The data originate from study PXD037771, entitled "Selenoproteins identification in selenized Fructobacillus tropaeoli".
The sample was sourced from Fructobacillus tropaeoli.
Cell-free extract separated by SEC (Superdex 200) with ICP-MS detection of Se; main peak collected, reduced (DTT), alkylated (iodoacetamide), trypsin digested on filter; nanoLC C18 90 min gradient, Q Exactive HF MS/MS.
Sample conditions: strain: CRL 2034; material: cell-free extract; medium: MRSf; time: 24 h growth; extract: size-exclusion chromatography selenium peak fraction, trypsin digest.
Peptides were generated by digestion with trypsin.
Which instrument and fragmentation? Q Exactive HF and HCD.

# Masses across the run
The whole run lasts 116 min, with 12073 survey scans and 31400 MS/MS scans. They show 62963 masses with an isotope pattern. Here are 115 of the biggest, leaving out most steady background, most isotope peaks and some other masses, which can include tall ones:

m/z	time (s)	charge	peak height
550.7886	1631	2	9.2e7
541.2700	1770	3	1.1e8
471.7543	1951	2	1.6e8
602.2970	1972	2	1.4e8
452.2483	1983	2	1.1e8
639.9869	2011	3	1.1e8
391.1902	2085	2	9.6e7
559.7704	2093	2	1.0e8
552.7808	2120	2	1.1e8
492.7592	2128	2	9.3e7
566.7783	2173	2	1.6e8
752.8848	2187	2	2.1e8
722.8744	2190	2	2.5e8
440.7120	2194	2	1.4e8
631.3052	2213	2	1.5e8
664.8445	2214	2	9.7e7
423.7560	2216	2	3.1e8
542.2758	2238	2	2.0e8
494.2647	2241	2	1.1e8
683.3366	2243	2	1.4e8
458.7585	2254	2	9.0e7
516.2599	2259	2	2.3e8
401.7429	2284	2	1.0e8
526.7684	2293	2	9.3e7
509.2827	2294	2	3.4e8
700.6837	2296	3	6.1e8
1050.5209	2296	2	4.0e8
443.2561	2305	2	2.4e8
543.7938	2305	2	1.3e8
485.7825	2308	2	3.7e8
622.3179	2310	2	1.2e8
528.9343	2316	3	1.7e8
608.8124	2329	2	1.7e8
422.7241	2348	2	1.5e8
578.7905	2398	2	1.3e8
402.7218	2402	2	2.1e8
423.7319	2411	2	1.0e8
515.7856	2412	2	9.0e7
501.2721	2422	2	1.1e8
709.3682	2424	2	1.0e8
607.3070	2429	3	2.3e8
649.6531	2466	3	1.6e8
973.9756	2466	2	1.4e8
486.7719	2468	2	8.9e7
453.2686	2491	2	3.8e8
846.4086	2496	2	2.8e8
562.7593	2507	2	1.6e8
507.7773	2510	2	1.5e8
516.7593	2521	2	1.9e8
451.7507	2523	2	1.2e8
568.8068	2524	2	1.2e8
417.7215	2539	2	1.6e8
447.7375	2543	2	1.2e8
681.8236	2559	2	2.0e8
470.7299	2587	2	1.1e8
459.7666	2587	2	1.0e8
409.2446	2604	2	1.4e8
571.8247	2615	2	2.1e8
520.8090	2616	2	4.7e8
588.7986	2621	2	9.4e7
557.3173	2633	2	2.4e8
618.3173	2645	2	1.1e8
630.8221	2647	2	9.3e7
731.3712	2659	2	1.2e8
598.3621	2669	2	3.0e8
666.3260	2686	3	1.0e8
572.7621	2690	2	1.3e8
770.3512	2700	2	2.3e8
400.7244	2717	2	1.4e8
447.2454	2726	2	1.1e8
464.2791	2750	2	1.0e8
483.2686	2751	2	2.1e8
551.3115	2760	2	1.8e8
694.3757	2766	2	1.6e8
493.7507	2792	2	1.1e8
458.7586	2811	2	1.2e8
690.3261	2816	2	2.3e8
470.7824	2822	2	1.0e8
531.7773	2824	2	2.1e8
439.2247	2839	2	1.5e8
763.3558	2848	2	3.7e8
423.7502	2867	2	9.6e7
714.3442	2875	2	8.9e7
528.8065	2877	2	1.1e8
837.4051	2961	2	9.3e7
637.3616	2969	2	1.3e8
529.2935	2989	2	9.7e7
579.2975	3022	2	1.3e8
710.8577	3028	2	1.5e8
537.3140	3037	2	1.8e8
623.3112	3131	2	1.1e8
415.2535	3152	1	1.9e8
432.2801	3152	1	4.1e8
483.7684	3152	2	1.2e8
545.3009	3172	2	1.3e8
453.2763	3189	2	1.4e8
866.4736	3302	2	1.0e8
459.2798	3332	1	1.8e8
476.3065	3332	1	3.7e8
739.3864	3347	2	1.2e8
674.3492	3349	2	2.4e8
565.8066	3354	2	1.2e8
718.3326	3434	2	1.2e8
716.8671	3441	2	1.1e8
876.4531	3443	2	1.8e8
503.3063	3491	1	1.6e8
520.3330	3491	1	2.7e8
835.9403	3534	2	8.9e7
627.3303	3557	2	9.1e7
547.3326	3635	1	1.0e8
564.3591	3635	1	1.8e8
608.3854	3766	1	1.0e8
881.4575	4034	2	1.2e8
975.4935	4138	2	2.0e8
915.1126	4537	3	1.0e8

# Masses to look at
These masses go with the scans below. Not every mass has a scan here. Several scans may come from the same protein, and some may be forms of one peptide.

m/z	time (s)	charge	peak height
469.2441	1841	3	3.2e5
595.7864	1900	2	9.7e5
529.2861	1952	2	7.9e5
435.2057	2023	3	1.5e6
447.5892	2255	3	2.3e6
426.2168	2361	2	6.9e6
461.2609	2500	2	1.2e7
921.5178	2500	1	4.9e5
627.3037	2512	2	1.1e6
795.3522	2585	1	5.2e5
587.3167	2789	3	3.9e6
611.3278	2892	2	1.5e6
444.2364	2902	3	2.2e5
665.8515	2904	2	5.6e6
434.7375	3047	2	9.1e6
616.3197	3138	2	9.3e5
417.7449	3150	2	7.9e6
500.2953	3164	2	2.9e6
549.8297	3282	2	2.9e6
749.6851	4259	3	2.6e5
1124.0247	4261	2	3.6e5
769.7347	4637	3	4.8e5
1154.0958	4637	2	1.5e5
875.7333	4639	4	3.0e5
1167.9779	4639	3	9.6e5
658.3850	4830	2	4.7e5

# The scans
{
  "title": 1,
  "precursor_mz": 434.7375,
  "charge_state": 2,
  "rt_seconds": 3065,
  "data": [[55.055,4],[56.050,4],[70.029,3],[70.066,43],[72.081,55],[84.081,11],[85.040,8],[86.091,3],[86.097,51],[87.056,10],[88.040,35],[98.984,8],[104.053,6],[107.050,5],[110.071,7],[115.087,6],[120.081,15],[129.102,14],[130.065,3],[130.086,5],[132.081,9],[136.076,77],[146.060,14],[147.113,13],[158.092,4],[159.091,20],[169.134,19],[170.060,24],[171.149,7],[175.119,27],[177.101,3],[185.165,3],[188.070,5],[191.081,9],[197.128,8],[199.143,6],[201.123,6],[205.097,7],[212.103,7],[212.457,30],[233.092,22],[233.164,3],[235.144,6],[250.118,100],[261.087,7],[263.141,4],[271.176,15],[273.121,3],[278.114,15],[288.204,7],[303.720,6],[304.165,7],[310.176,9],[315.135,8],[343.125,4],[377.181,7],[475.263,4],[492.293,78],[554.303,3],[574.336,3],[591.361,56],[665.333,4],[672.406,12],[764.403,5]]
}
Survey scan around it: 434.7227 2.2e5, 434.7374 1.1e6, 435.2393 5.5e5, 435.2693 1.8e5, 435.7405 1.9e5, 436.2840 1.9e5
Peak identities: 72.08 [immonium V] | 86.10 [immonium L/I] | 87.06 [a1] | 120.08 [immonium F] | 136.08 [immonium Y] | 158.09 [y1-17] | 175.12 [y1] | 177.10 [int. GF-28] | 205.10 [int. GF] | 235.14 [int. YV-28] | 250.12 [a2] | 261.09 [b2-17] | 263.14 [int. YV] | 271.18 [y2-17] | 278.11 [b2] | 288.20 [y2] | 304.17 [int. VGF] | 377.18 [b3] | 475.26 [y4-17] | 492.29 [y4] | 574.34 [y5-17] | 591.36 [y5]
Matches:
1) NYVGFIR: fairly confident, 95%
From: Protein translocase subunit SecY (secY, A0A3F3HGM8)

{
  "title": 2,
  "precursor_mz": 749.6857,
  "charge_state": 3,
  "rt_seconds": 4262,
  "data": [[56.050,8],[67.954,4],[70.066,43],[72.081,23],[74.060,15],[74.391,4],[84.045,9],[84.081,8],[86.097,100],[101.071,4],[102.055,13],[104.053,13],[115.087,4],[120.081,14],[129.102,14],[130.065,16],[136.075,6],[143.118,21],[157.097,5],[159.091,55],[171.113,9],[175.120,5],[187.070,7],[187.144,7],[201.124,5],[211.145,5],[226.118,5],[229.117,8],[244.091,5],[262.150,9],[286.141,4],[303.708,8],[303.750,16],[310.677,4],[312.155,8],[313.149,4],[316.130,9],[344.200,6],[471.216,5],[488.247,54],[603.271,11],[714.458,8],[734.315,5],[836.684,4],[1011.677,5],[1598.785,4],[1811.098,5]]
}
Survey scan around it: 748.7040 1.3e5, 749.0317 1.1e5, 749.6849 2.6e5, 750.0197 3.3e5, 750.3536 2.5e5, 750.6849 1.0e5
Peak identities: 70.07 [immonium P] | 74.06 [immonium T] | 84.05 [immonium E-18] | 86.10 [immonium L/I] | 102.06 [immonium E] | 104.05 [immonium M] | 143.12 [a2] | 159.09 [immonium W] | 171.11 [b2] | 175.12 [y1] | 187.07 [int. GE] | 211.15 [int. PL] | 262.15 [y2] | 316.13 [int. WE] | 471.22 [y4-17] | 488.25 [y4] | 603.27 [y5] | 734.32 [y6]
Matches:
1) GLGEMNAPLLWETTMDPESR: fairly confident, 90%
From: DNA topoisomerase 4 subunit B (parE, A0ABN9YJ28)

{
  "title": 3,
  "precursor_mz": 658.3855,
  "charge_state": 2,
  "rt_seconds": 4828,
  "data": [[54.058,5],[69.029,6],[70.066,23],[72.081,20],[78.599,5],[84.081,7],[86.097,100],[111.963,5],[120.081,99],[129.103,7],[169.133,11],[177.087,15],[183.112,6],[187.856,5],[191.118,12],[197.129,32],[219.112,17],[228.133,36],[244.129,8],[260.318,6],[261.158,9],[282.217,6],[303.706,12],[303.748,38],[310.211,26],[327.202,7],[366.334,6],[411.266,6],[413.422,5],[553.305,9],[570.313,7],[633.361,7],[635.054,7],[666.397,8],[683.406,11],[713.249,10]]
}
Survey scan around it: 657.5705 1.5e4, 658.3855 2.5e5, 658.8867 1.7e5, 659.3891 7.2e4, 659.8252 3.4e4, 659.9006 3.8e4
Peak identities: 70.07 [immonium P] | 72.08 [immonium V] | 86.10 [immonium L/I] | 120.08 [immonium F] | 169.13 [int. PV-28] | 177.09 [y2] | 191.12 [int. FA-28] | 197.13 [int. PV] | 219.11 [int. FA] | 228.13 [b2] | 244.13 [int. VSG] | 261.16 [int. IF] | 310.21 [int. VIP] | 327.20 [b3] | 633.36 [y6] | 683.41 [b7]
Matches:
1) LNVSGVIPVIFAS: tentative, 55%
From: Protein translocase subunit SecY (secY, A0A3F3HGM8), if the peptide is right

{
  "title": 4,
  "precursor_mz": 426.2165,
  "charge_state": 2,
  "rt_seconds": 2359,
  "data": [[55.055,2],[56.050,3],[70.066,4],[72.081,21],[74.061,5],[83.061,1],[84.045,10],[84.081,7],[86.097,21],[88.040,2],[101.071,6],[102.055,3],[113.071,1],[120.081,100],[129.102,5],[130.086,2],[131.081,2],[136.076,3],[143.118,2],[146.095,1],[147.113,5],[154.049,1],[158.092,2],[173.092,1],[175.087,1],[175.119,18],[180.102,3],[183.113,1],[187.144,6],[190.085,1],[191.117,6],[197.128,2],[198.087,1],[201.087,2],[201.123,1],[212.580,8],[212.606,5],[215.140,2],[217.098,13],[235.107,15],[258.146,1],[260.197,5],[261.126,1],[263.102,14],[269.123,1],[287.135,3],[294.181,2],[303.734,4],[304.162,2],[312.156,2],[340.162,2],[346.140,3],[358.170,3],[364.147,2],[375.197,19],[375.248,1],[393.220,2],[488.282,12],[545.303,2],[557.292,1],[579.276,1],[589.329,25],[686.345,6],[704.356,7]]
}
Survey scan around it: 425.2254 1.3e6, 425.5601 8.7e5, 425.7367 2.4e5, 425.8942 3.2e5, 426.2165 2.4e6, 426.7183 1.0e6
Peak identities: 74.06 [immonium T] | 84.05 [immonium E-18] | 86.10 [immonium L/I] | 88.04 [immonium D] | 102.06 [immonium E] | 120.08 [immonium F] | 158.09 [y1-17] | 173.09 [int. AE-28] | 175.12 [y1] | 187.14 [int. TL-28] | 197.13 [int. TL-18] | 201.09 [int. AE] | 215.14 [int. TL] | 235.11 [a2] | 263.10 [b2] | 287.14 [y2-17] | 304.16 [y2] | 346.14 [b3-18] | 358.17 [y3-17] | 364.15 [b3] | 375.20 [y3] | 488.28 [y4] | 589.33 [y5] | 686.35 [y6-18] | 704.36 [y6]
Matches:
1) FDTLAER: confident, 99%
From: DNA topoisomerase 4 subunit B (parE, A0ABN9YJ28)

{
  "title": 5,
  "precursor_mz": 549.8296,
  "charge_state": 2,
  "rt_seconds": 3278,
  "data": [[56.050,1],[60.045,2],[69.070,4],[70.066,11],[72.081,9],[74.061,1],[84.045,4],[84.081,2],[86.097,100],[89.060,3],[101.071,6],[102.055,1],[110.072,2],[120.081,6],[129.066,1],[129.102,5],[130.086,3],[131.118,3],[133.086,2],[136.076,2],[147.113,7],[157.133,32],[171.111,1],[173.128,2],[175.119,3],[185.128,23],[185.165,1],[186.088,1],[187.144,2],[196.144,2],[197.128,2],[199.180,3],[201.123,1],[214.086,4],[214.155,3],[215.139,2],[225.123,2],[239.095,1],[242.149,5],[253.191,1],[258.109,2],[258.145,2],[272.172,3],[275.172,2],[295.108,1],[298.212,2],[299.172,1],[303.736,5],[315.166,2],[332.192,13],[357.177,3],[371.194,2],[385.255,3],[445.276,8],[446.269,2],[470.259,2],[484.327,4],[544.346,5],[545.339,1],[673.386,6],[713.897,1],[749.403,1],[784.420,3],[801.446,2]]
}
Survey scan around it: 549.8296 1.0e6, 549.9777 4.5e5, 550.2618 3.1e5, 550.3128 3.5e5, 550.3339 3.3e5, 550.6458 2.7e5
Peak identities: 72.08 [immonium V] | 84.05 [immonium E-18] | 84.08 [immonium K-17] | 86.10 [immonium L/I] | 101.07 [immonium Q] | 102.06 [immonium E] | 129.10 [y1-18] | 130.09 [y1-17] | 147.11 [y1] | 157.13 [a2] | 171.11 [int. IG] | 185.13 [b2] | 186.09 [int. GQ] | 214.16 [int. IQ-28] | 242.15 [int. IQ] | 258.11 [int. QE] | 258.15 [y2-17] | 275.17 [y2] | 298.21 [b3] | 299.17 [int. IGQ] | 315.17 [y3-17] | 332.19 [y3] | 357.18 [int. QEV] | 371.19 [int. IQE] | 445.28 [y4] | 470.26 [int. IQEV] | 544.35 [y5] | 673.39 [y6] | 784.42 [y7-17] | 801.45 [y7]
Matches:
1) ALIQEVIGQK: confident, 99%
From: ABC-type Mn/Zn transport systems, ATPase component (FTRO_0030570, A0A3F3H272)

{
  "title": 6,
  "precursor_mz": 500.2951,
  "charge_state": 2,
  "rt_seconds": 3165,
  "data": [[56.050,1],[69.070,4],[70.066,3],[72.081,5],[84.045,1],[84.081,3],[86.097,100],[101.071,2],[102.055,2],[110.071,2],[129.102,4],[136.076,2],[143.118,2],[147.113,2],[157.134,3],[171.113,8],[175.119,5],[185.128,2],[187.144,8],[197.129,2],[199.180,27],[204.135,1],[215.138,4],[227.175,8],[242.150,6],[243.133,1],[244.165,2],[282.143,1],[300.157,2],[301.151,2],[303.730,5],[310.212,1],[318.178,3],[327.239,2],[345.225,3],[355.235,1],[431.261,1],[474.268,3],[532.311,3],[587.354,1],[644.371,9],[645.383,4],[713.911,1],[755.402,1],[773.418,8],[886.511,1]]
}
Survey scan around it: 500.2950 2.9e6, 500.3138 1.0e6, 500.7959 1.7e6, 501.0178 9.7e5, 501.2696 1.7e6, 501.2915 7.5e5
Peak identities: 72.08 [immonium V] | 84.05 [immonium E-18] | 86.10 [immonium L/I] | 102.06 [immonium E] | 143.12 [int. GL-28] | 171.11 [int. GL] | 175.12 [y1] | 199.18 [a2] | 215.14 [int. LE-28] | 227.18 [b2] | 243.13 [int. LE] | 282.14 [int. LEG-18] | 300.16 [int. LEG] | 345.23 [y3] | 474.27 [y4] | 587.35 [y5] | 644.37 [y6] | 755.40 [y7-18] | 773.42 [y7] | 886.51 [y8]
Matches:
1) ILEGLEAVR: confident, 99%
From: DNA topoisomerase 4 subunit B (parE, A0ABN9YJ28)

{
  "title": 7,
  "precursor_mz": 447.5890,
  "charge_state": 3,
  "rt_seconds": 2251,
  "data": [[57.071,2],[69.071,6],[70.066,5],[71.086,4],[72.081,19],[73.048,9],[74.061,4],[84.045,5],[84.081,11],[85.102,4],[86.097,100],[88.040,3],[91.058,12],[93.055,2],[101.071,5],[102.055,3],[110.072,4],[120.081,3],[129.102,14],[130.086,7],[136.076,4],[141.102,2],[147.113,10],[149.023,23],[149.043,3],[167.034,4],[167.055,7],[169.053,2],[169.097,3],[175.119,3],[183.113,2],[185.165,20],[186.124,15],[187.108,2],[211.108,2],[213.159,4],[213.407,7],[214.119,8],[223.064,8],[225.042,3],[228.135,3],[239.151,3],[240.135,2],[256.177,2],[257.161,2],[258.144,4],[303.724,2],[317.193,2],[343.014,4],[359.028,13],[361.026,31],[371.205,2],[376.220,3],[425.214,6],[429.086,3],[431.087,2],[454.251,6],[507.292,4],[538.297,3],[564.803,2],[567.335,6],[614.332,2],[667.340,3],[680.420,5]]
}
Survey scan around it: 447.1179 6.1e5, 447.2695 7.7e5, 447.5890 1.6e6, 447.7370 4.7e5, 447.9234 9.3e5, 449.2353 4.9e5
Peak identities: 70.07 [immonium P] | 72.08 [immonium V] | 74.06 [y1(2+)] | 84.05 [immonium E-18] | 84.08 [immonium K-17] | 86.10 [immonium L/I] | 88.04 [immonium D] | 101.07 [immonium Q] | 102.06 [immonium E] | 129.10 [y1-18] | 130.09 [y1-17] | 147.11 [y1] | 185.17 [a2] | 213.16 [b2] | 256.18 [int. VR] | 257.16 [y2-18] | 258.14 [y2-17] | 371.21 [int. DVR] | 376.22 [y3] | 507.29 [y9(2+)] | 564.80 [y10(2+)] | 614.33 [y11(2+)] | 680.42 [b6]
Matches:
1) IVDVRPGVETQK: leaning, 70%
From: Protein translocase subunit SecY (secY, A0A3F3HGM8), if the peptide is right

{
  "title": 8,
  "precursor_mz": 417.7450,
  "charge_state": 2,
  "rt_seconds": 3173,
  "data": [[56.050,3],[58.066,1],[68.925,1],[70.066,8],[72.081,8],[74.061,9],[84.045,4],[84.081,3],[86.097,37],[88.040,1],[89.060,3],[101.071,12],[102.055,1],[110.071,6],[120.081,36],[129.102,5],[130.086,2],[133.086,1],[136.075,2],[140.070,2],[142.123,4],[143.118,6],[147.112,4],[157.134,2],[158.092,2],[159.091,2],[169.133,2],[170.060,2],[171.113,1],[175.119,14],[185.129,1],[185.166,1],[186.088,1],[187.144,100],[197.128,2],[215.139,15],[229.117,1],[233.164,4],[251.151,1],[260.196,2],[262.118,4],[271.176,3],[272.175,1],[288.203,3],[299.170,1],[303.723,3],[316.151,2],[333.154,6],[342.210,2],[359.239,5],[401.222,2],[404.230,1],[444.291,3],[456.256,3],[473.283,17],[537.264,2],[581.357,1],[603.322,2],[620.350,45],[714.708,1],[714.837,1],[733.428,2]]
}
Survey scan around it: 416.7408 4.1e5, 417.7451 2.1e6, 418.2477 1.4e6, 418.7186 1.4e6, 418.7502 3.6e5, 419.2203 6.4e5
Peak identities: 74.06 [a1] | 86.10 [immonium L/I] | 120.08 [immonium F] | 157.13 [int. AI-28] | 158.09 [y1-17] | 175.12 [y1] | 185.13 [int. AI] | 186.09 [int. NA] | 187.14 [a2] | 197.13 [b2-18] | 215.14 [b2] | 262.12 [int. FN] | 271.18 [y2-17] | 288.20 [y2] | 299.17 [int. NAI] | 333.15 [int. FNA] | 342.21 [y3-17] | 359.24 [y3] | 456.26 [y4-17] | 473.28 [y4] | 603.32 [y5-17] | 620.35 [y5] | 733.43 [y6]
Matches:
1) TLFNAIR: confident, 99%
From: Protein translocase subunit SecY (secY, A0A3F3HGM8)

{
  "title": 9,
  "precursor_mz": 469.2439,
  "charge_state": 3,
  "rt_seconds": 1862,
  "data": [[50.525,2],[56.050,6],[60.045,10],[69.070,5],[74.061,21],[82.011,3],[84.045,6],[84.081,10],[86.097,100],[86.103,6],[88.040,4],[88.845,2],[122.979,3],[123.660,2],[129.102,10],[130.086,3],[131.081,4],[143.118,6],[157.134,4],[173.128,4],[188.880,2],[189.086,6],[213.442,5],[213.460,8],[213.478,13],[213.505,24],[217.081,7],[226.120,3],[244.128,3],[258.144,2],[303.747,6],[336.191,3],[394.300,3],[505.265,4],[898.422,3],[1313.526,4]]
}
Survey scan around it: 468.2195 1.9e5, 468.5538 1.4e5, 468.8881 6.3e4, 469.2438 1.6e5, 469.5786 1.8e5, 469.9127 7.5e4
Peak identities: none made
Matches: no peptide assigned

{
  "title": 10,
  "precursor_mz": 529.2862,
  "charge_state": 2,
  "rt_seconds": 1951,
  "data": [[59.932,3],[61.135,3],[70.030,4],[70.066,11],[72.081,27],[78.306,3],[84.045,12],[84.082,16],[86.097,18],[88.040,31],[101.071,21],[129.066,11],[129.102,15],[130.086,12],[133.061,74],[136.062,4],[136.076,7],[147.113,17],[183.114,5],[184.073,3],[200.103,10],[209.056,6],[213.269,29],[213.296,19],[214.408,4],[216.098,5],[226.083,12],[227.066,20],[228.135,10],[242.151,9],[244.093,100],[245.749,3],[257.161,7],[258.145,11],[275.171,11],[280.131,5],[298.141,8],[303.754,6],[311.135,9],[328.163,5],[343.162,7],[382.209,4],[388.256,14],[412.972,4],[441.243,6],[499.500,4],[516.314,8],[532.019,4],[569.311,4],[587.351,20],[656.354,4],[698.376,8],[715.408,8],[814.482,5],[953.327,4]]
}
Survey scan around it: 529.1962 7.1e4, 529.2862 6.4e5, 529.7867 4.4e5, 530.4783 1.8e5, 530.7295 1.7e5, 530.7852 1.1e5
Peak identities: 72.08 [immonium V] | 84.05 [immonium Q-17] | 84.08 [immonium K-17] | 86.10 [immonium L/I] | 88.04 [a1] | 101.07 [immonium Q] | 129.10 [y1-18] | 130.09 [y1-17] | 147.11 [y1] | 200.10 [int. QA] | 216.10 [a2] | 226.08 [b2-18] | 227.07 [b2-17] | 228.14 [int. QV] | 242.15 [int. QL] | 244.09 [b2] | 257.16 [y2-18] | 258.15 [y2-17] | 275.17 [y2] | 328.16 [int. QAQ] | 343.16 [b3] | 388.26 [y3] | 441.24 [int. QAQL] | 516.31 [y4] | 587.35 [y5] | 698.38 [y6-17] | 715.41 [y6] | 814.48 [y7]
Matches:
1) DQVQAQLQK: confident, 99%
From: Contains AAA domain (YhaN) (R53137_KAKDMLNK_00577, A0ABN9YP55)

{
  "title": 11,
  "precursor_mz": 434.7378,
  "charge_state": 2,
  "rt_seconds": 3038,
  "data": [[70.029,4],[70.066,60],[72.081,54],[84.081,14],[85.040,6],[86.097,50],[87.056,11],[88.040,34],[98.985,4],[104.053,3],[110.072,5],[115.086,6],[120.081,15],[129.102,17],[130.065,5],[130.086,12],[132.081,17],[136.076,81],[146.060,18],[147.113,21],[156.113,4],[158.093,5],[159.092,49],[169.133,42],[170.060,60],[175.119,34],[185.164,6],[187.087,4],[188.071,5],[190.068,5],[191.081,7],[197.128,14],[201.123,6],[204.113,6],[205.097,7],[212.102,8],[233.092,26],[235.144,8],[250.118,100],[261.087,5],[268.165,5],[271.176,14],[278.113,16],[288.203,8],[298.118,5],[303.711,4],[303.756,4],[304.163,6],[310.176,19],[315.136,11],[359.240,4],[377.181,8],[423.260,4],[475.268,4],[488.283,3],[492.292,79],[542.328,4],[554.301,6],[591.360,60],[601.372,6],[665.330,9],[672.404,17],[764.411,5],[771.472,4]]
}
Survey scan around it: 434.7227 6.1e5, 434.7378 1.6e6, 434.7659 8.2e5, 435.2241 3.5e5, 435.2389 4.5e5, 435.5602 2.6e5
Same precursor as scan 1 and at about the same time. The peaks in common include that scan's b2, b3, y1, y2, y4 and y5.
Peak identities: 72.08 [immonium V] | 86.10 [immonium L/I] | 87.06 [a1] | 120.08 [immonium F] | 136.08 [immonium Y] | 158.09 [y1-17] | 175.12 [y1] | 205.10 [int. GF] | 250.12 [a2] | 261.09 [b2-17] | 271.18 [y2-17] | 278.11 [b2] | 288.20 [y2] | 304.16 [int. VGF] | 377.18 [b3] | 475.27 [y4-17] | 492.29 [y4] | 591.36 [y5]
Matches:
1) NYVGFIR: fairly confident, 95%
From: Protein translocase subunit SecY (secY, A0A3F3HGM8)

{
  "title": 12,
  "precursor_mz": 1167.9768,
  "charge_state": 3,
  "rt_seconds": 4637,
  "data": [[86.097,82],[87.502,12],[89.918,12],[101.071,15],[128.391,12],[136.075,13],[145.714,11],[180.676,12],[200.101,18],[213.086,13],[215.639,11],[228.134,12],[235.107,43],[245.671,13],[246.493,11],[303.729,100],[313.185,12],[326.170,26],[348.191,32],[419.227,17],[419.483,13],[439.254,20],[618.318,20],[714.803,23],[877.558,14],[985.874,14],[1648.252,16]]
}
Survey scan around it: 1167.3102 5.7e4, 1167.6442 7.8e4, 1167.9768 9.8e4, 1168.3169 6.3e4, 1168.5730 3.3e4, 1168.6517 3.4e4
Peak identities: 86.10 [immonium L/I] | 101.07 [immonium Q] | 136.08 [immonium Y] | 235.11 [b2] | 313.19 [int. IAQ] | 326.17 [int. PDL] | 348.19 [b3] | 419.23 [b4] | 439.25 [int. PDLL] | 618.32 [b6]
Matches:
1) AYIAQALVQEPDLLILDEPTAALDANHALALVK selected as M+2: tentative, 60%
From: ABC-type Mn/Zn transport systems, ATPase component (FTRO_0030570, A0A3F3H272), if the peptide is right

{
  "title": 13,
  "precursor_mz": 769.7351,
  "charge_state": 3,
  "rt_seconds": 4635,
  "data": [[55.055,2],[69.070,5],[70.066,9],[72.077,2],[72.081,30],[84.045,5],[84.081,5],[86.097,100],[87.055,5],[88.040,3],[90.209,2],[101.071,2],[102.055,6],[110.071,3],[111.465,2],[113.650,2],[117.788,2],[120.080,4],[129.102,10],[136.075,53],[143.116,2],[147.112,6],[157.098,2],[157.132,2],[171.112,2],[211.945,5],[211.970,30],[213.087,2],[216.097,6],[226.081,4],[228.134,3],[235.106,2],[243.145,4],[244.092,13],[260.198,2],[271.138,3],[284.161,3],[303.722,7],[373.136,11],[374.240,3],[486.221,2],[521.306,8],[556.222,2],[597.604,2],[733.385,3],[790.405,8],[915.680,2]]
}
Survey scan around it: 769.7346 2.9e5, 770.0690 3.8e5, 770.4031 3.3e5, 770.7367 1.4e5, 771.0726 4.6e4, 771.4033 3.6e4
Peak identities: 70.07 [immonium P] | 72.08 [immonium V] | 84.05 [immonium E-18] | 84.08 [immonium K-17] | 86.10 [immonium L/I] | 87.06 [a1] | 88.04 [immonium D] | 102.06 [immonium E] | 120.08 [immonium F] | 129.10 [y1-18] | 136.08 [immonium Y] | 143.12 [int. IG-28] | 147.11 [y1] | 157.10 [int. GV] | 171.11 [int. IG] | 213.09 [int. PD] | 216.10 [a2] | 226.08 [b2-18] | 228.13 [int. NI] | 235.11 [int. YA] | 244.09 [b2] | 260.20 [y2] | 271.14 [int. GGGV] | 373.14 [b3] | 374.24 [y3] | 486.22 [b4] | 521.31 [y4] | 556.22 [b5-17] | 733.39 [y6] | 790.41 [y7]
Matches:
1) NEELSTLIYAIGGGVGPDFNIK: fairly confident, 90%
From: DNA topoisomerase 4 subunit B (parE, A0ABN9YJ28)

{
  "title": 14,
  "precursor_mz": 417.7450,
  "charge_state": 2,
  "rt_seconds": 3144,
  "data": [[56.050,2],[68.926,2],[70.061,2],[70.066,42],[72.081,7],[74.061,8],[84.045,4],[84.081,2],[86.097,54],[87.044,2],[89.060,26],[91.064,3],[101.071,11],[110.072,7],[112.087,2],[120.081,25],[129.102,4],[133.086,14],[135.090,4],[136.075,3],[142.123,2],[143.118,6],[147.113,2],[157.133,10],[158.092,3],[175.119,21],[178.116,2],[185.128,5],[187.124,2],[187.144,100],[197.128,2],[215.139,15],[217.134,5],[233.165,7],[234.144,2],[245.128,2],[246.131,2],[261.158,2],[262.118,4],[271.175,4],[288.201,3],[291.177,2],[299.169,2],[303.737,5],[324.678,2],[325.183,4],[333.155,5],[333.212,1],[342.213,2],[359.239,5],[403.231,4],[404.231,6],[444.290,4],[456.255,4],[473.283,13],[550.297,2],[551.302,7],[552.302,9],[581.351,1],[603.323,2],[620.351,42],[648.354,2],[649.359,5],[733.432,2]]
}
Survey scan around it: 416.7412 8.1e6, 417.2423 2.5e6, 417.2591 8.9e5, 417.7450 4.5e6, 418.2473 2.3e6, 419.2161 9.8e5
The same precursor as scan 8 and at about the same time. Recurring here: scan 8's b2, y1, y2, y3, y4, y5 and y6.
Peak identities: 74.06 [a1] | 86.10 [immonium L/I] | 112.09 [immonium R-17] | 120.08 [immonium F] | 157.13 [int. AI-28] | 158.09 [y1-17] | 175.12 [y1] | 185.13 [int. AI] | 187.14 [a2] | 197.13 [b2-18] | 215.14 [b2] | 233.17 [int. LF-28] | 261.16 [int. LF] | 262.12 [int. FN] | 271.18 [y2-17] | 288.20 [y2] | 299.17 [int. NAI] | 333.16 [int. FNA] | 342.21 [y3-17] | 359.24 [y3] | 456.26 [y4-17] | 473.28 [y4] | 603.32 [y5-17] | 620.35 [y5] | 733.43 [y6]
Matches:
1) TLFNAIR: confident, 99%
From: Protein translocase subunit SecY (secY, A0A3F3HGM8)

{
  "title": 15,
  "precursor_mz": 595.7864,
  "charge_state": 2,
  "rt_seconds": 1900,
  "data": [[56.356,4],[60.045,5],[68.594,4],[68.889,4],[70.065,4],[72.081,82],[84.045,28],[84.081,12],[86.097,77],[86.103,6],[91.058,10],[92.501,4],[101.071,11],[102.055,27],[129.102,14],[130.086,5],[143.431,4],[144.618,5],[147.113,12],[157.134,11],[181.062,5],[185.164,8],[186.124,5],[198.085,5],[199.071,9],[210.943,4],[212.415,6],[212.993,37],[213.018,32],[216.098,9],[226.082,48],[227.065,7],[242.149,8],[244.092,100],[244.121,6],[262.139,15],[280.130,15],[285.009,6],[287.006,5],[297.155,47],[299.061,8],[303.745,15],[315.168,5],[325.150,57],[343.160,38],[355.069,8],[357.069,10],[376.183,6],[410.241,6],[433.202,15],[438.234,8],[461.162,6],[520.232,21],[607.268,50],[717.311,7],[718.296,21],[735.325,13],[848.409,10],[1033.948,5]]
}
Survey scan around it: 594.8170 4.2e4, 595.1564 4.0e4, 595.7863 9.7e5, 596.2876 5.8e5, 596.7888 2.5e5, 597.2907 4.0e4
Peak identities: 60.05 [immonium S] | 72.08 [immonium V] | 84.05 [immonium E-18] | 84.08 [immonium K-17] | 86.10 [immonium L/I] | 101.07 [immonium Q] | 102.06 [a1] | 129.10 [y1-18] | 130.09 [y1-17] | 147.11 [y1] | 216.10 [a2] | 226.08 [b2-18] | 227.07 [b2-17] | 242.15 [int. LQ] | 244.09 [b2] | 262.14 [y2] | 315.17 [a3] | 325.15 [b3-18] | 343.16 [b3] | 376.18 [y3] | 433.20 [y4] | 438.23 [b4-18] | 520.23 [y5] | 607.27 [y6] | 717.31 [y7-18] | 718.30 [y7-17] | 735.33 [y7] | 848.41 [y8]
Matches:
1) ENVLQSSGNDK: confident, 99%
From: Protein translocase subunit SecY (secY, A0A3F3HGM8)

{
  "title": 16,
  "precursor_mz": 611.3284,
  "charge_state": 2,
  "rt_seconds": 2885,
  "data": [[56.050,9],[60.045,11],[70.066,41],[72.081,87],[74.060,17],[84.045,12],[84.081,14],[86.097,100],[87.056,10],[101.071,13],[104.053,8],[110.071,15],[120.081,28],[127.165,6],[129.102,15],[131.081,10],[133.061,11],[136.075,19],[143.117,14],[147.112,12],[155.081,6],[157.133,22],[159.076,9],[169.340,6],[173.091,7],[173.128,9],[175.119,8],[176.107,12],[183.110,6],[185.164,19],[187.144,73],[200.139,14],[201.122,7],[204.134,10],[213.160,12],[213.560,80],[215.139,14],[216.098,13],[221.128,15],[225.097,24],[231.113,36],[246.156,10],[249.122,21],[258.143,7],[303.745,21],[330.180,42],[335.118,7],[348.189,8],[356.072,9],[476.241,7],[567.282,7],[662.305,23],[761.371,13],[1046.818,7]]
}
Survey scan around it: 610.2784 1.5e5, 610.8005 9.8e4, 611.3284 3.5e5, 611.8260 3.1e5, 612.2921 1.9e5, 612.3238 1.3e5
Peak identities: 72.08 [immonium V] | 74.06 [immonium T] | 84.05 [immonium E-18] | 84.08 [immonium K-17] | 86.10 [immonium L/I] | 87.06 [immonium N] | 120.08 [immonium F] | 129.10 [y1-18] | 147.11 [y1] | 204.13 [y2] | 216.10 [int. GTG] | 221.13 [a2] | 231.11 [b2-18] | 249.12 [b2] | 330.18 [b3-18] | 348.19 [b3] | 476.24 [y5] | 662.31 [y7] | 761.37 [y8]
Matches:
1) FTVIVGENGTGK: confident, 99%
From: ABC-type Mn/Zn transport systems, ATPase component (FTRO_0030570, A0A3F3H272)

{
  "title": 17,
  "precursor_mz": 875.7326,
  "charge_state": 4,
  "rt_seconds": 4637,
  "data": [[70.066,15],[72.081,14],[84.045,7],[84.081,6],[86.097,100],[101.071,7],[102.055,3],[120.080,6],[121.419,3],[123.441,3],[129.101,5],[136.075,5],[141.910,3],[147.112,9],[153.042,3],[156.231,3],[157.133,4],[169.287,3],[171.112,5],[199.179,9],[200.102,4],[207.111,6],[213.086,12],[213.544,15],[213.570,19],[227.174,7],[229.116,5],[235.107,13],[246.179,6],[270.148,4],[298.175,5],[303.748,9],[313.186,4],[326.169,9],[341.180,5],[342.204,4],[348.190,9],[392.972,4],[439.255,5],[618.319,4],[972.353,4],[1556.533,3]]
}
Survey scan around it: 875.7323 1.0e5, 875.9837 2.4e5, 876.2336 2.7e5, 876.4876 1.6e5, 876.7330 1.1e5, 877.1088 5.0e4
Peak identities: 70.07 [immonium P] | 72.08 [immonium V] | 84.05 [immonium E-18] | 84.08 [immonium K-17] | 86.10 [immonium L/I] | 101.07 [immonium Q] | 102.06 [immonium E] | 129.10 [y1-18] | 136.08 [immonium Y] | 147.11 [y1] | 199.18 [int. LL-28] | 200.10 [int. AQ] | 207.11 [a2] | 213.09 [int. PD] | 227.17 [int. LL] | 229.12 [int. DL] | 235.11 [b2] | 246.18 [y2] | 313.19 [int. IAQ] | 326.17 [int. PDL] | 341.18 [int. PTAA] | 348.19 [b3] | 439.26 [int. PDLL] | 618.32 [b6]
Matches:
1) AYIAQALVQEPDLLILDEPTAALDANHALALVK: tentative, 60%
From: ABC-type Mn/Zn transport systems, ATPase component (FTRO_0030570, A0A3F3H272), if the peptide is right

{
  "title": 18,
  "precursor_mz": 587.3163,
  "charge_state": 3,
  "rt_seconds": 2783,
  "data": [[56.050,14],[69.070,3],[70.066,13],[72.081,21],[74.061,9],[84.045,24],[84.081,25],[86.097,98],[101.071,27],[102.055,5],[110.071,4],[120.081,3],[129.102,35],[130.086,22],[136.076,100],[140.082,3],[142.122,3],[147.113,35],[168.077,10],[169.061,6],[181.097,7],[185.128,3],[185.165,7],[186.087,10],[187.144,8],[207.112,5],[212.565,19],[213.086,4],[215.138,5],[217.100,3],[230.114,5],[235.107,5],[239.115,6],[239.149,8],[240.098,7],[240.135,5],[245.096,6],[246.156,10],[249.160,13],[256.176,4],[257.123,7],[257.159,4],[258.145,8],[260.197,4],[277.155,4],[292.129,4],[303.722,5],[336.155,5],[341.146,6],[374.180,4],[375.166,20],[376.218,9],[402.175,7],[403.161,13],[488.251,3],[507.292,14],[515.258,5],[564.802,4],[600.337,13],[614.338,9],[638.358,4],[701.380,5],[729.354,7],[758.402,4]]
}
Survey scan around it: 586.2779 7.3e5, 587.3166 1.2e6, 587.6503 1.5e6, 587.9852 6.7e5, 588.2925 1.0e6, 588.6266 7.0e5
Peak identities: 70.07 [immonium P] | 72.08 [immonium V] | 74.06 [y1(2+)] | 84.05 [immonium E-18] | 84.08 [immonium K-17] | 86.10 [immonium L/I] | 101.07 [a1] | 102.06 [immonium E] | 129.10 [y1-18] | 130.09 [y1-17] | 136.08 [immonium Y] | 147.11 [y1] | 168.08 [b2-18] | 169.06 [b2-17] | 186.09 [b2] | 207.11 [int. AY-28] | 230.11 [int. TQ] | 235.11 [int. AY] | 239.12 [b3-18] | 240.10 [b3-17] | 249.16 [int. YI-28] | 256.18 [int. VR] | 257.12 [b3] | 257.16 [y2-18] | 258.15 [y2-17] | 277.16 [int. YI] | 292.13 [int. GAY] | 376.22 [y3] | 402.18 [b4-18] | 403.16 [b4-17] | 507.29 [y9(2+)] | 515.26 [b5-18] | 564.80 [y10(2+)] | 614.34 [y11(2+)] | 729.35 [b7-18] | 758.40 [y7]
Matches:
1) QGAYIVDVRPGVETQK: confident, 99%
From: Protein translocase subunit SecY (secY, A0A3F3HGM8)

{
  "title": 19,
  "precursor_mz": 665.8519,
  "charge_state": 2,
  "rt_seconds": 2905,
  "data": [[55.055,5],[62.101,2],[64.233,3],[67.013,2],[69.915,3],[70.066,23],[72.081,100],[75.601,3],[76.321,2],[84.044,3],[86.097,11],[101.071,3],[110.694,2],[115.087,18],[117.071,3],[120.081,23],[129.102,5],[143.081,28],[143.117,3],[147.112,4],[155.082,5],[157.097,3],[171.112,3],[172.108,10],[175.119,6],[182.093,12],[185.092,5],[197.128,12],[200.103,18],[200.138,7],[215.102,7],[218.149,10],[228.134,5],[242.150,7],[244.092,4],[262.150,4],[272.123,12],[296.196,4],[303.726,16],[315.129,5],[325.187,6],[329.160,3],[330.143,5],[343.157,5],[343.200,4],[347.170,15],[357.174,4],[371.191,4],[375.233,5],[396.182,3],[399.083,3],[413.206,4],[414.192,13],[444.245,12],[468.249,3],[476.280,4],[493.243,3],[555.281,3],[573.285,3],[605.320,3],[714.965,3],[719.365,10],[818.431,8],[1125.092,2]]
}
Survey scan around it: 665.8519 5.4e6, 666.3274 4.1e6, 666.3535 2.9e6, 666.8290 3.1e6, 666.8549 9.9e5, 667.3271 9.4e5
Peak identities: 72.08 [immonium V] | 84.04 [immonium E-18] | 86.10 [immonium L/I] | 115.09 [a2] | 129.10 [int. GV-28] | 143.08 [b2] | 143.12 [int. AV-28] | 157.10 [int. GV] | 171.11 [int. AV] | 175.12 [y1] | 215.10 [int. VD] | 242.15 [b3] | 244.09 [int. NE] | 262.15 [y2] | 272.12 [int. VDG] | 343.16 [int. VNE] | 357.17 [b4] | 371.19 [int. VDGV] | 375.23 [y3] | 396.18 [b5-18] | 414.19 [b5] | 476.28 [y4] | 605.32 [y5] | 719.37 [y6] | 818.43 [y7]
Matches:
1) AAVDGVVNETLSR: confident, 99%
From: DNA topoisomerase 4 subunit B (parE, A0ABN9YJ28)

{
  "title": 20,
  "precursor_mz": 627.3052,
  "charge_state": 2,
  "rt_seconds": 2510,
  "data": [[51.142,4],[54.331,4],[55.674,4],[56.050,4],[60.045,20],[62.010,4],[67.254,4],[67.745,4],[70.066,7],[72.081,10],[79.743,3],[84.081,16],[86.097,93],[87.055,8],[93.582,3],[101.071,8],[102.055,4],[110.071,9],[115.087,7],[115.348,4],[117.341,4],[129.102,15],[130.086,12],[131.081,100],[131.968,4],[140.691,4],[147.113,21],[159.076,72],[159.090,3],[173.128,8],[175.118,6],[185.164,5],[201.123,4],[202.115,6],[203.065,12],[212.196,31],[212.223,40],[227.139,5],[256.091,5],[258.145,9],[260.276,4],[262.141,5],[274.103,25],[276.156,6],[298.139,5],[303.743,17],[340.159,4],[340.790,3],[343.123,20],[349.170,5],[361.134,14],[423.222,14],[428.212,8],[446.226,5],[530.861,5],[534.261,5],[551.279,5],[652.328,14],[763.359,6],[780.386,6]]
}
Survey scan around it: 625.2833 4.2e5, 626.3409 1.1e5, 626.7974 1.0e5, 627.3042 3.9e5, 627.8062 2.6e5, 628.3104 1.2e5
Peak identities: 60.05 [a1] | 84.08 [immonium K-17] | 86.10 [immonium L/I] | 101.07 [immonium Q] | 102.06 [immonium E] | 129.10 [y1-18] | 130.09 [y1-17] | 131.08 [a2] | 147.11 [y1] | 159.08 [b2] | 173.13 [int. SI-28] | 201.12 [int. SI] | 203.07 [int. DS] | 256.09 [b3-18] | 258.15 [y2-18] | 274.10 [b3] | 276.16 [y2] | 343.12 [b4-18] | 361.13 [b4] | 423.22 [y3] | 534.26 [y4-17] | 551.28 [y4] | 652.33 [y5] | 763.36 [y6-17] | 780.39 [y6]
Matches:
1) SADSIQTQFEK: confident, 99%
From: Malate/lactate dehydrogenase (Mdh) (R53137_KAKDMLNK_00880, A0ABM9MV76)

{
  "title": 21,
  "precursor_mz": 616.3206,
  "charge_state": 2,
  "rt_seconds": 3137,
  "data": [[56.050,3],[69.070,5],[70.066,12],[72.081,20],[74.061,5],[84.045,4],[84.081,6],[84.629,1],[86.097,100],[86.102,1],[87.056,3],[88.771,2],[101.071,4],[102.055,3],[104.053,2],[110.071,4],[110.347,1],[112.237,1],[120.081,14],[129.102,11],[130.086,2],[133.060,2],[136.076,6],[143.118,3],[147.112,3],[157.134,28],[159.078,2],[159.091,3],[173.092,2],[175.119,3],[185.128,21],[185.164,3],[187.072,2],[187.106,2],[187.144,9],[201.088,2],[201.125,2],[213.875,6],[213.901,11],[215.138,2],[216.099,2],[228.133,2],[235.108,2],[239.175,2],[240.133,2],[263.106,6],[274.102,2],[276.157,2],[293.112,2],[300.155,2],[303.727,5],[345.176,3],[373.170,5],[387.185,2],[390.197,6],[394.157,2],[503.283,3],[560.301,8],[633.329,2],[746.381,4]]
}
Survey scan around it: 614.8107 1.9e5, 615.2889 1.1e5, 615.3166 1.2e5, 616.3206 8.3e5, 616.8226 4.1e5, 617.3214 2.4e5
Peak identities: 72.08 [immonium V] | 84.05 [immonium E-18] | 84.08 [immonium K-17] | 86.10 [immonium L/I] | 87.06 [immonium N] | 102.06 [immonium E] | 129.10 [y1-18] | 130.09 [y1-17] | 147.11 [y1] | 157.13 [a2] | 159.08 [int. AS] | 159.09 [immonium W] | 185.13 [b2] | 228.13 [int. LN] | 274.10 [int. ASD] | 276.16 [y2] | 373.17 [y3-17] | 387.19 [b4] | 390.20 [y3] | 503.28 [y4] | 560.30 [y5] | 746.38 [y6]
Matches:
1) IASDVWGLNEK: confident, 99%
From: Protein translocase subunit SecY (secY, A0A3F3HGM8)

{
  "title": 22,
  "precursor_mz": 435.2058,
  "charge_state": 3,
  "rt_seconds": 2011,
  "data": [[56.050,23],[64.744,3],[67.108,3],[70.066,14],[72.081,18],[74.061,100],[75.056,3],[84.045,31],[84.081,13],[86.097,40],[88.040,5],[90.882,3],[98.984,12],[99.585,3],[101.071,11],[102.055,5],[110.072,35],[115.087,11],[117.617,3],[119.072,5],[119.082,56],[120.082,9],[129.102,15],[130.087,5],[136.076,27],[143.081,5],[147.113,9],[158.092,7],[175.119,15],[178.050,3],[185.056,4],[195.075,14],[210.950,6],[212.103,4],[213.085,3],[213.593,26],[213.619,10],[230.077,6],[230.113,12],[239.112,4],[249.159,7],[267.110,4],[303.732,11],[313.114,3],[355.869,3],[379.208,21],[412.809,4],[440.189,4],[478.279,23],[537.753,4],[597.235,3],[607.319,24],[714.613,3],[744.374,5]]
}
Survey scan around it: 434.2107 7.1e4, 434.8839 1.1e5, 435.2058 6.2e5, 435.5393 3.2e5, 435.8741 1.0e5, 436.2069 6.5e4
Peak identities: 72.08 [immonium V] | 74.06 [a1] | 84.05 [immonium E-18] | 88.04 [immonium D] | 101.07 [immonium Q] | 102.06 [immonium E] | 110.07 [immonium H] | 120.08 [immonium F] | 158.09 [y1-17] | 175.12 [y1] | 212.10 [b2-18] | 213.09 [b2-17] | 230.08 [int. DGG] | 230.11 [b2] | 239.11 [int. TH] | 267.11 [int. HE] | 379.21 [y3] | 478.28 [y4] | 537.75 [y10(2+)] | 607.32 [y5] | 744.37 [y6]
Matches:
1) TQDGGTHEVGFR: confident, 99%
From: DNA topoisomerase 4 subunit B (parE, A0ABN9YJ28)

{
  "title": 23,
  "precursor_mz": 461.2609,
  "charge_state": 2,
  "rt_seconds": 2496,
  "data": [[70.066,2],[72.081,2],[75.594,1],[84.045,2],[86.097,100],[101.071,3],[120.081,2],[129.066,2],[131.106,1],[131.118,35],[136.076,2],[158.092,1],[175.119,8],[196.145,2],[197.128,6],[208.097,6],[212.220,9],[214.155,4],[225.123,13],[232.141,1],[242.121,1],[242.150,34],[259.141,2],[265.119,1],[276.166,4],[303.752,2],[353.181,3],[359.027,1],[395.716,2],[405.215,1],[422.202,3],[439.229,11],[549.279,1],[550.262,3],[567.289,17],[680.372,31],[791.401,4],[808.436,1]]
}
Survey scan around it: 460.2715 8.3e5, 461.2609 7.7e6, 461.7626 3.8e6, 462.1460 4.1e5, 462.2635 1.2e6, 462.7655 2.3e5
Peak identities: 84.05 [immonium Q-17] | 86.10 [immonium L/I] | 101.07 [immonium Q] | 136.08 [immonium Y] | 158.09 [y1-17] | 175.12 [y1] | 214.16 [a2] | 225.12 [b2-17] | 242.15 [b2] | 259.14 [y2-17] | 265.12 [int. YT] | 276.17 [y2] | 395.72 [y6-18(2+)] | 405.22 [int. IQY] | 422.20 [y3-17] | 439.23 [y3] | 549.28 [y4-18] | 550.26 [y4-17] | 567.29 [y4] | 680.37 [y5] | 791.40 [y6-17] | 808.44 [y6]
Matches:
1) LQIQYTR: confident, 99%
From: Protein translocase subunit SecY (secY, A0A3F3HGM8)

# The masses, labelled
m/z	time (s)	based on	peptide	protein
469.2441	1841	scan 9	unassigned	-
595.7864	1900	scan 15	ENVLQSSGNDK	secY
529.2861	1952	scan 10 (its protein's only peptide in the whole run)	DQVQAQLQK	Contains AAA domain (YhaN) (A0ABN9YP55) (rests on one peptide)
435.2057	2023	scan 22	TQDGGTHEVGFR	parE
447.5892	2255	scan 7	IVDVRPGVETQK (uncertain)	secY, if the peptide is right
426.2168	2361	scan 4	FDTLAER	parE
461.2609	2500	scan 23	LQIQYTR	secY
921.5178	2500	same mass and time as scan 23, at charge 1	LQIQYTR	secY
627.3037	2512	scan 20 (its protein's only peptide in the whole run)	SADSIQTQFEK	Malate/lactate dehydrogenase (Mdh) (A0ABM9MV76) (rests on one peptide)
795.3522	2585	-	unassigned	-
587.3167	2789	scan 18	QGAYIVDVRPGVETQK	secY
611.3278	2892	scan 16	FTVIVGENGTGK	ABC-type Mn/Zn transport systems, ATPase component (A0A3F3H272)
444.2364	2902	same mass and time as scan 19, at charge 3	AAVDGVVNETLSR	parE
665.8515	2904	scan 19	AAVDGVVNETLSR	parE
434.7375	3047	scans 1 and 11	NYVGFIR	secY
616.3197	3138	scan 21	IASDVWGLNEK	secY
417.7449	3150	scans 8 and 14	TLFNAIR	secY
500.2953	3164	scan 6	ILEGLEAVR	parE
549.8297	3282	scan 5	ALIQEVIGQK	ABC-type Mn/Zn transport systems, ATPase component (A0A3F3H272)
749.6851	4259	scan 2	GLGEMNAPLLWETTMDPESR	parE
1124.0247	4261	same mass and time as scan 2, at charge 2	GLGEMNAPLLWETTMDPESR	parE
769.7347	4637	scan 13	NEELSTLIYAIGGGVGPDFNIK	parE
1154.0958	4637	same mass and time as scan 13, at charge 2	NEELSTLIYAIGGGVGPDFNIK	parE
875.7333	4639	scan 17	AYIAQALVQEPDLLILDEPTAALDANHALALVK (uncertain)	ABC-type Mn/Zn transport systems, ATPase component (A0A3F3H272), if the peptide is right
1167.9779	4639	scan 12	AYIAQALVQEPDLLILDEPTAALDANHALALVK selected as M+2 (uncertain)	ABC-type Mn/Zn transport systems, ATPase component (A0A3F3H272), if the peptide is right
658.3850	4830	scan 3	LNVSGVIPVIFAS (uncertain)	secY, if the peptide is right

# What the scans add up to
- Scans 1, 8, 11, 14, 15, 18, 21 and 23: 6 peptides of Protein translocase subunit SecY (secY, A0A3F3HGM8). These scans cover residues 4-10, 202-212, 243-249, 345-360, 386-396 and 426-432 of its 432 residues. Scans 3 and 7 may belong here too.
- Scans 2, 4, 6, 13, 19 and 22: 6 peptides of DNA topoisomerase 4 subunit B (parE, A0ABN9YJ28). These scans cover residues 14-22, 185-191, 277-288, 351-363, 470-491 and 577-596 of its 705 residues.
- Scans 5 and 16: 2 peptides of ABC-type Mn/Zn transport systems, ATPase component (FTRO_0030570, A0A3F3H272). These scans cover residues 32-43 and 49-58 of its 240 residues. Scans 12 and 17 may belong here too.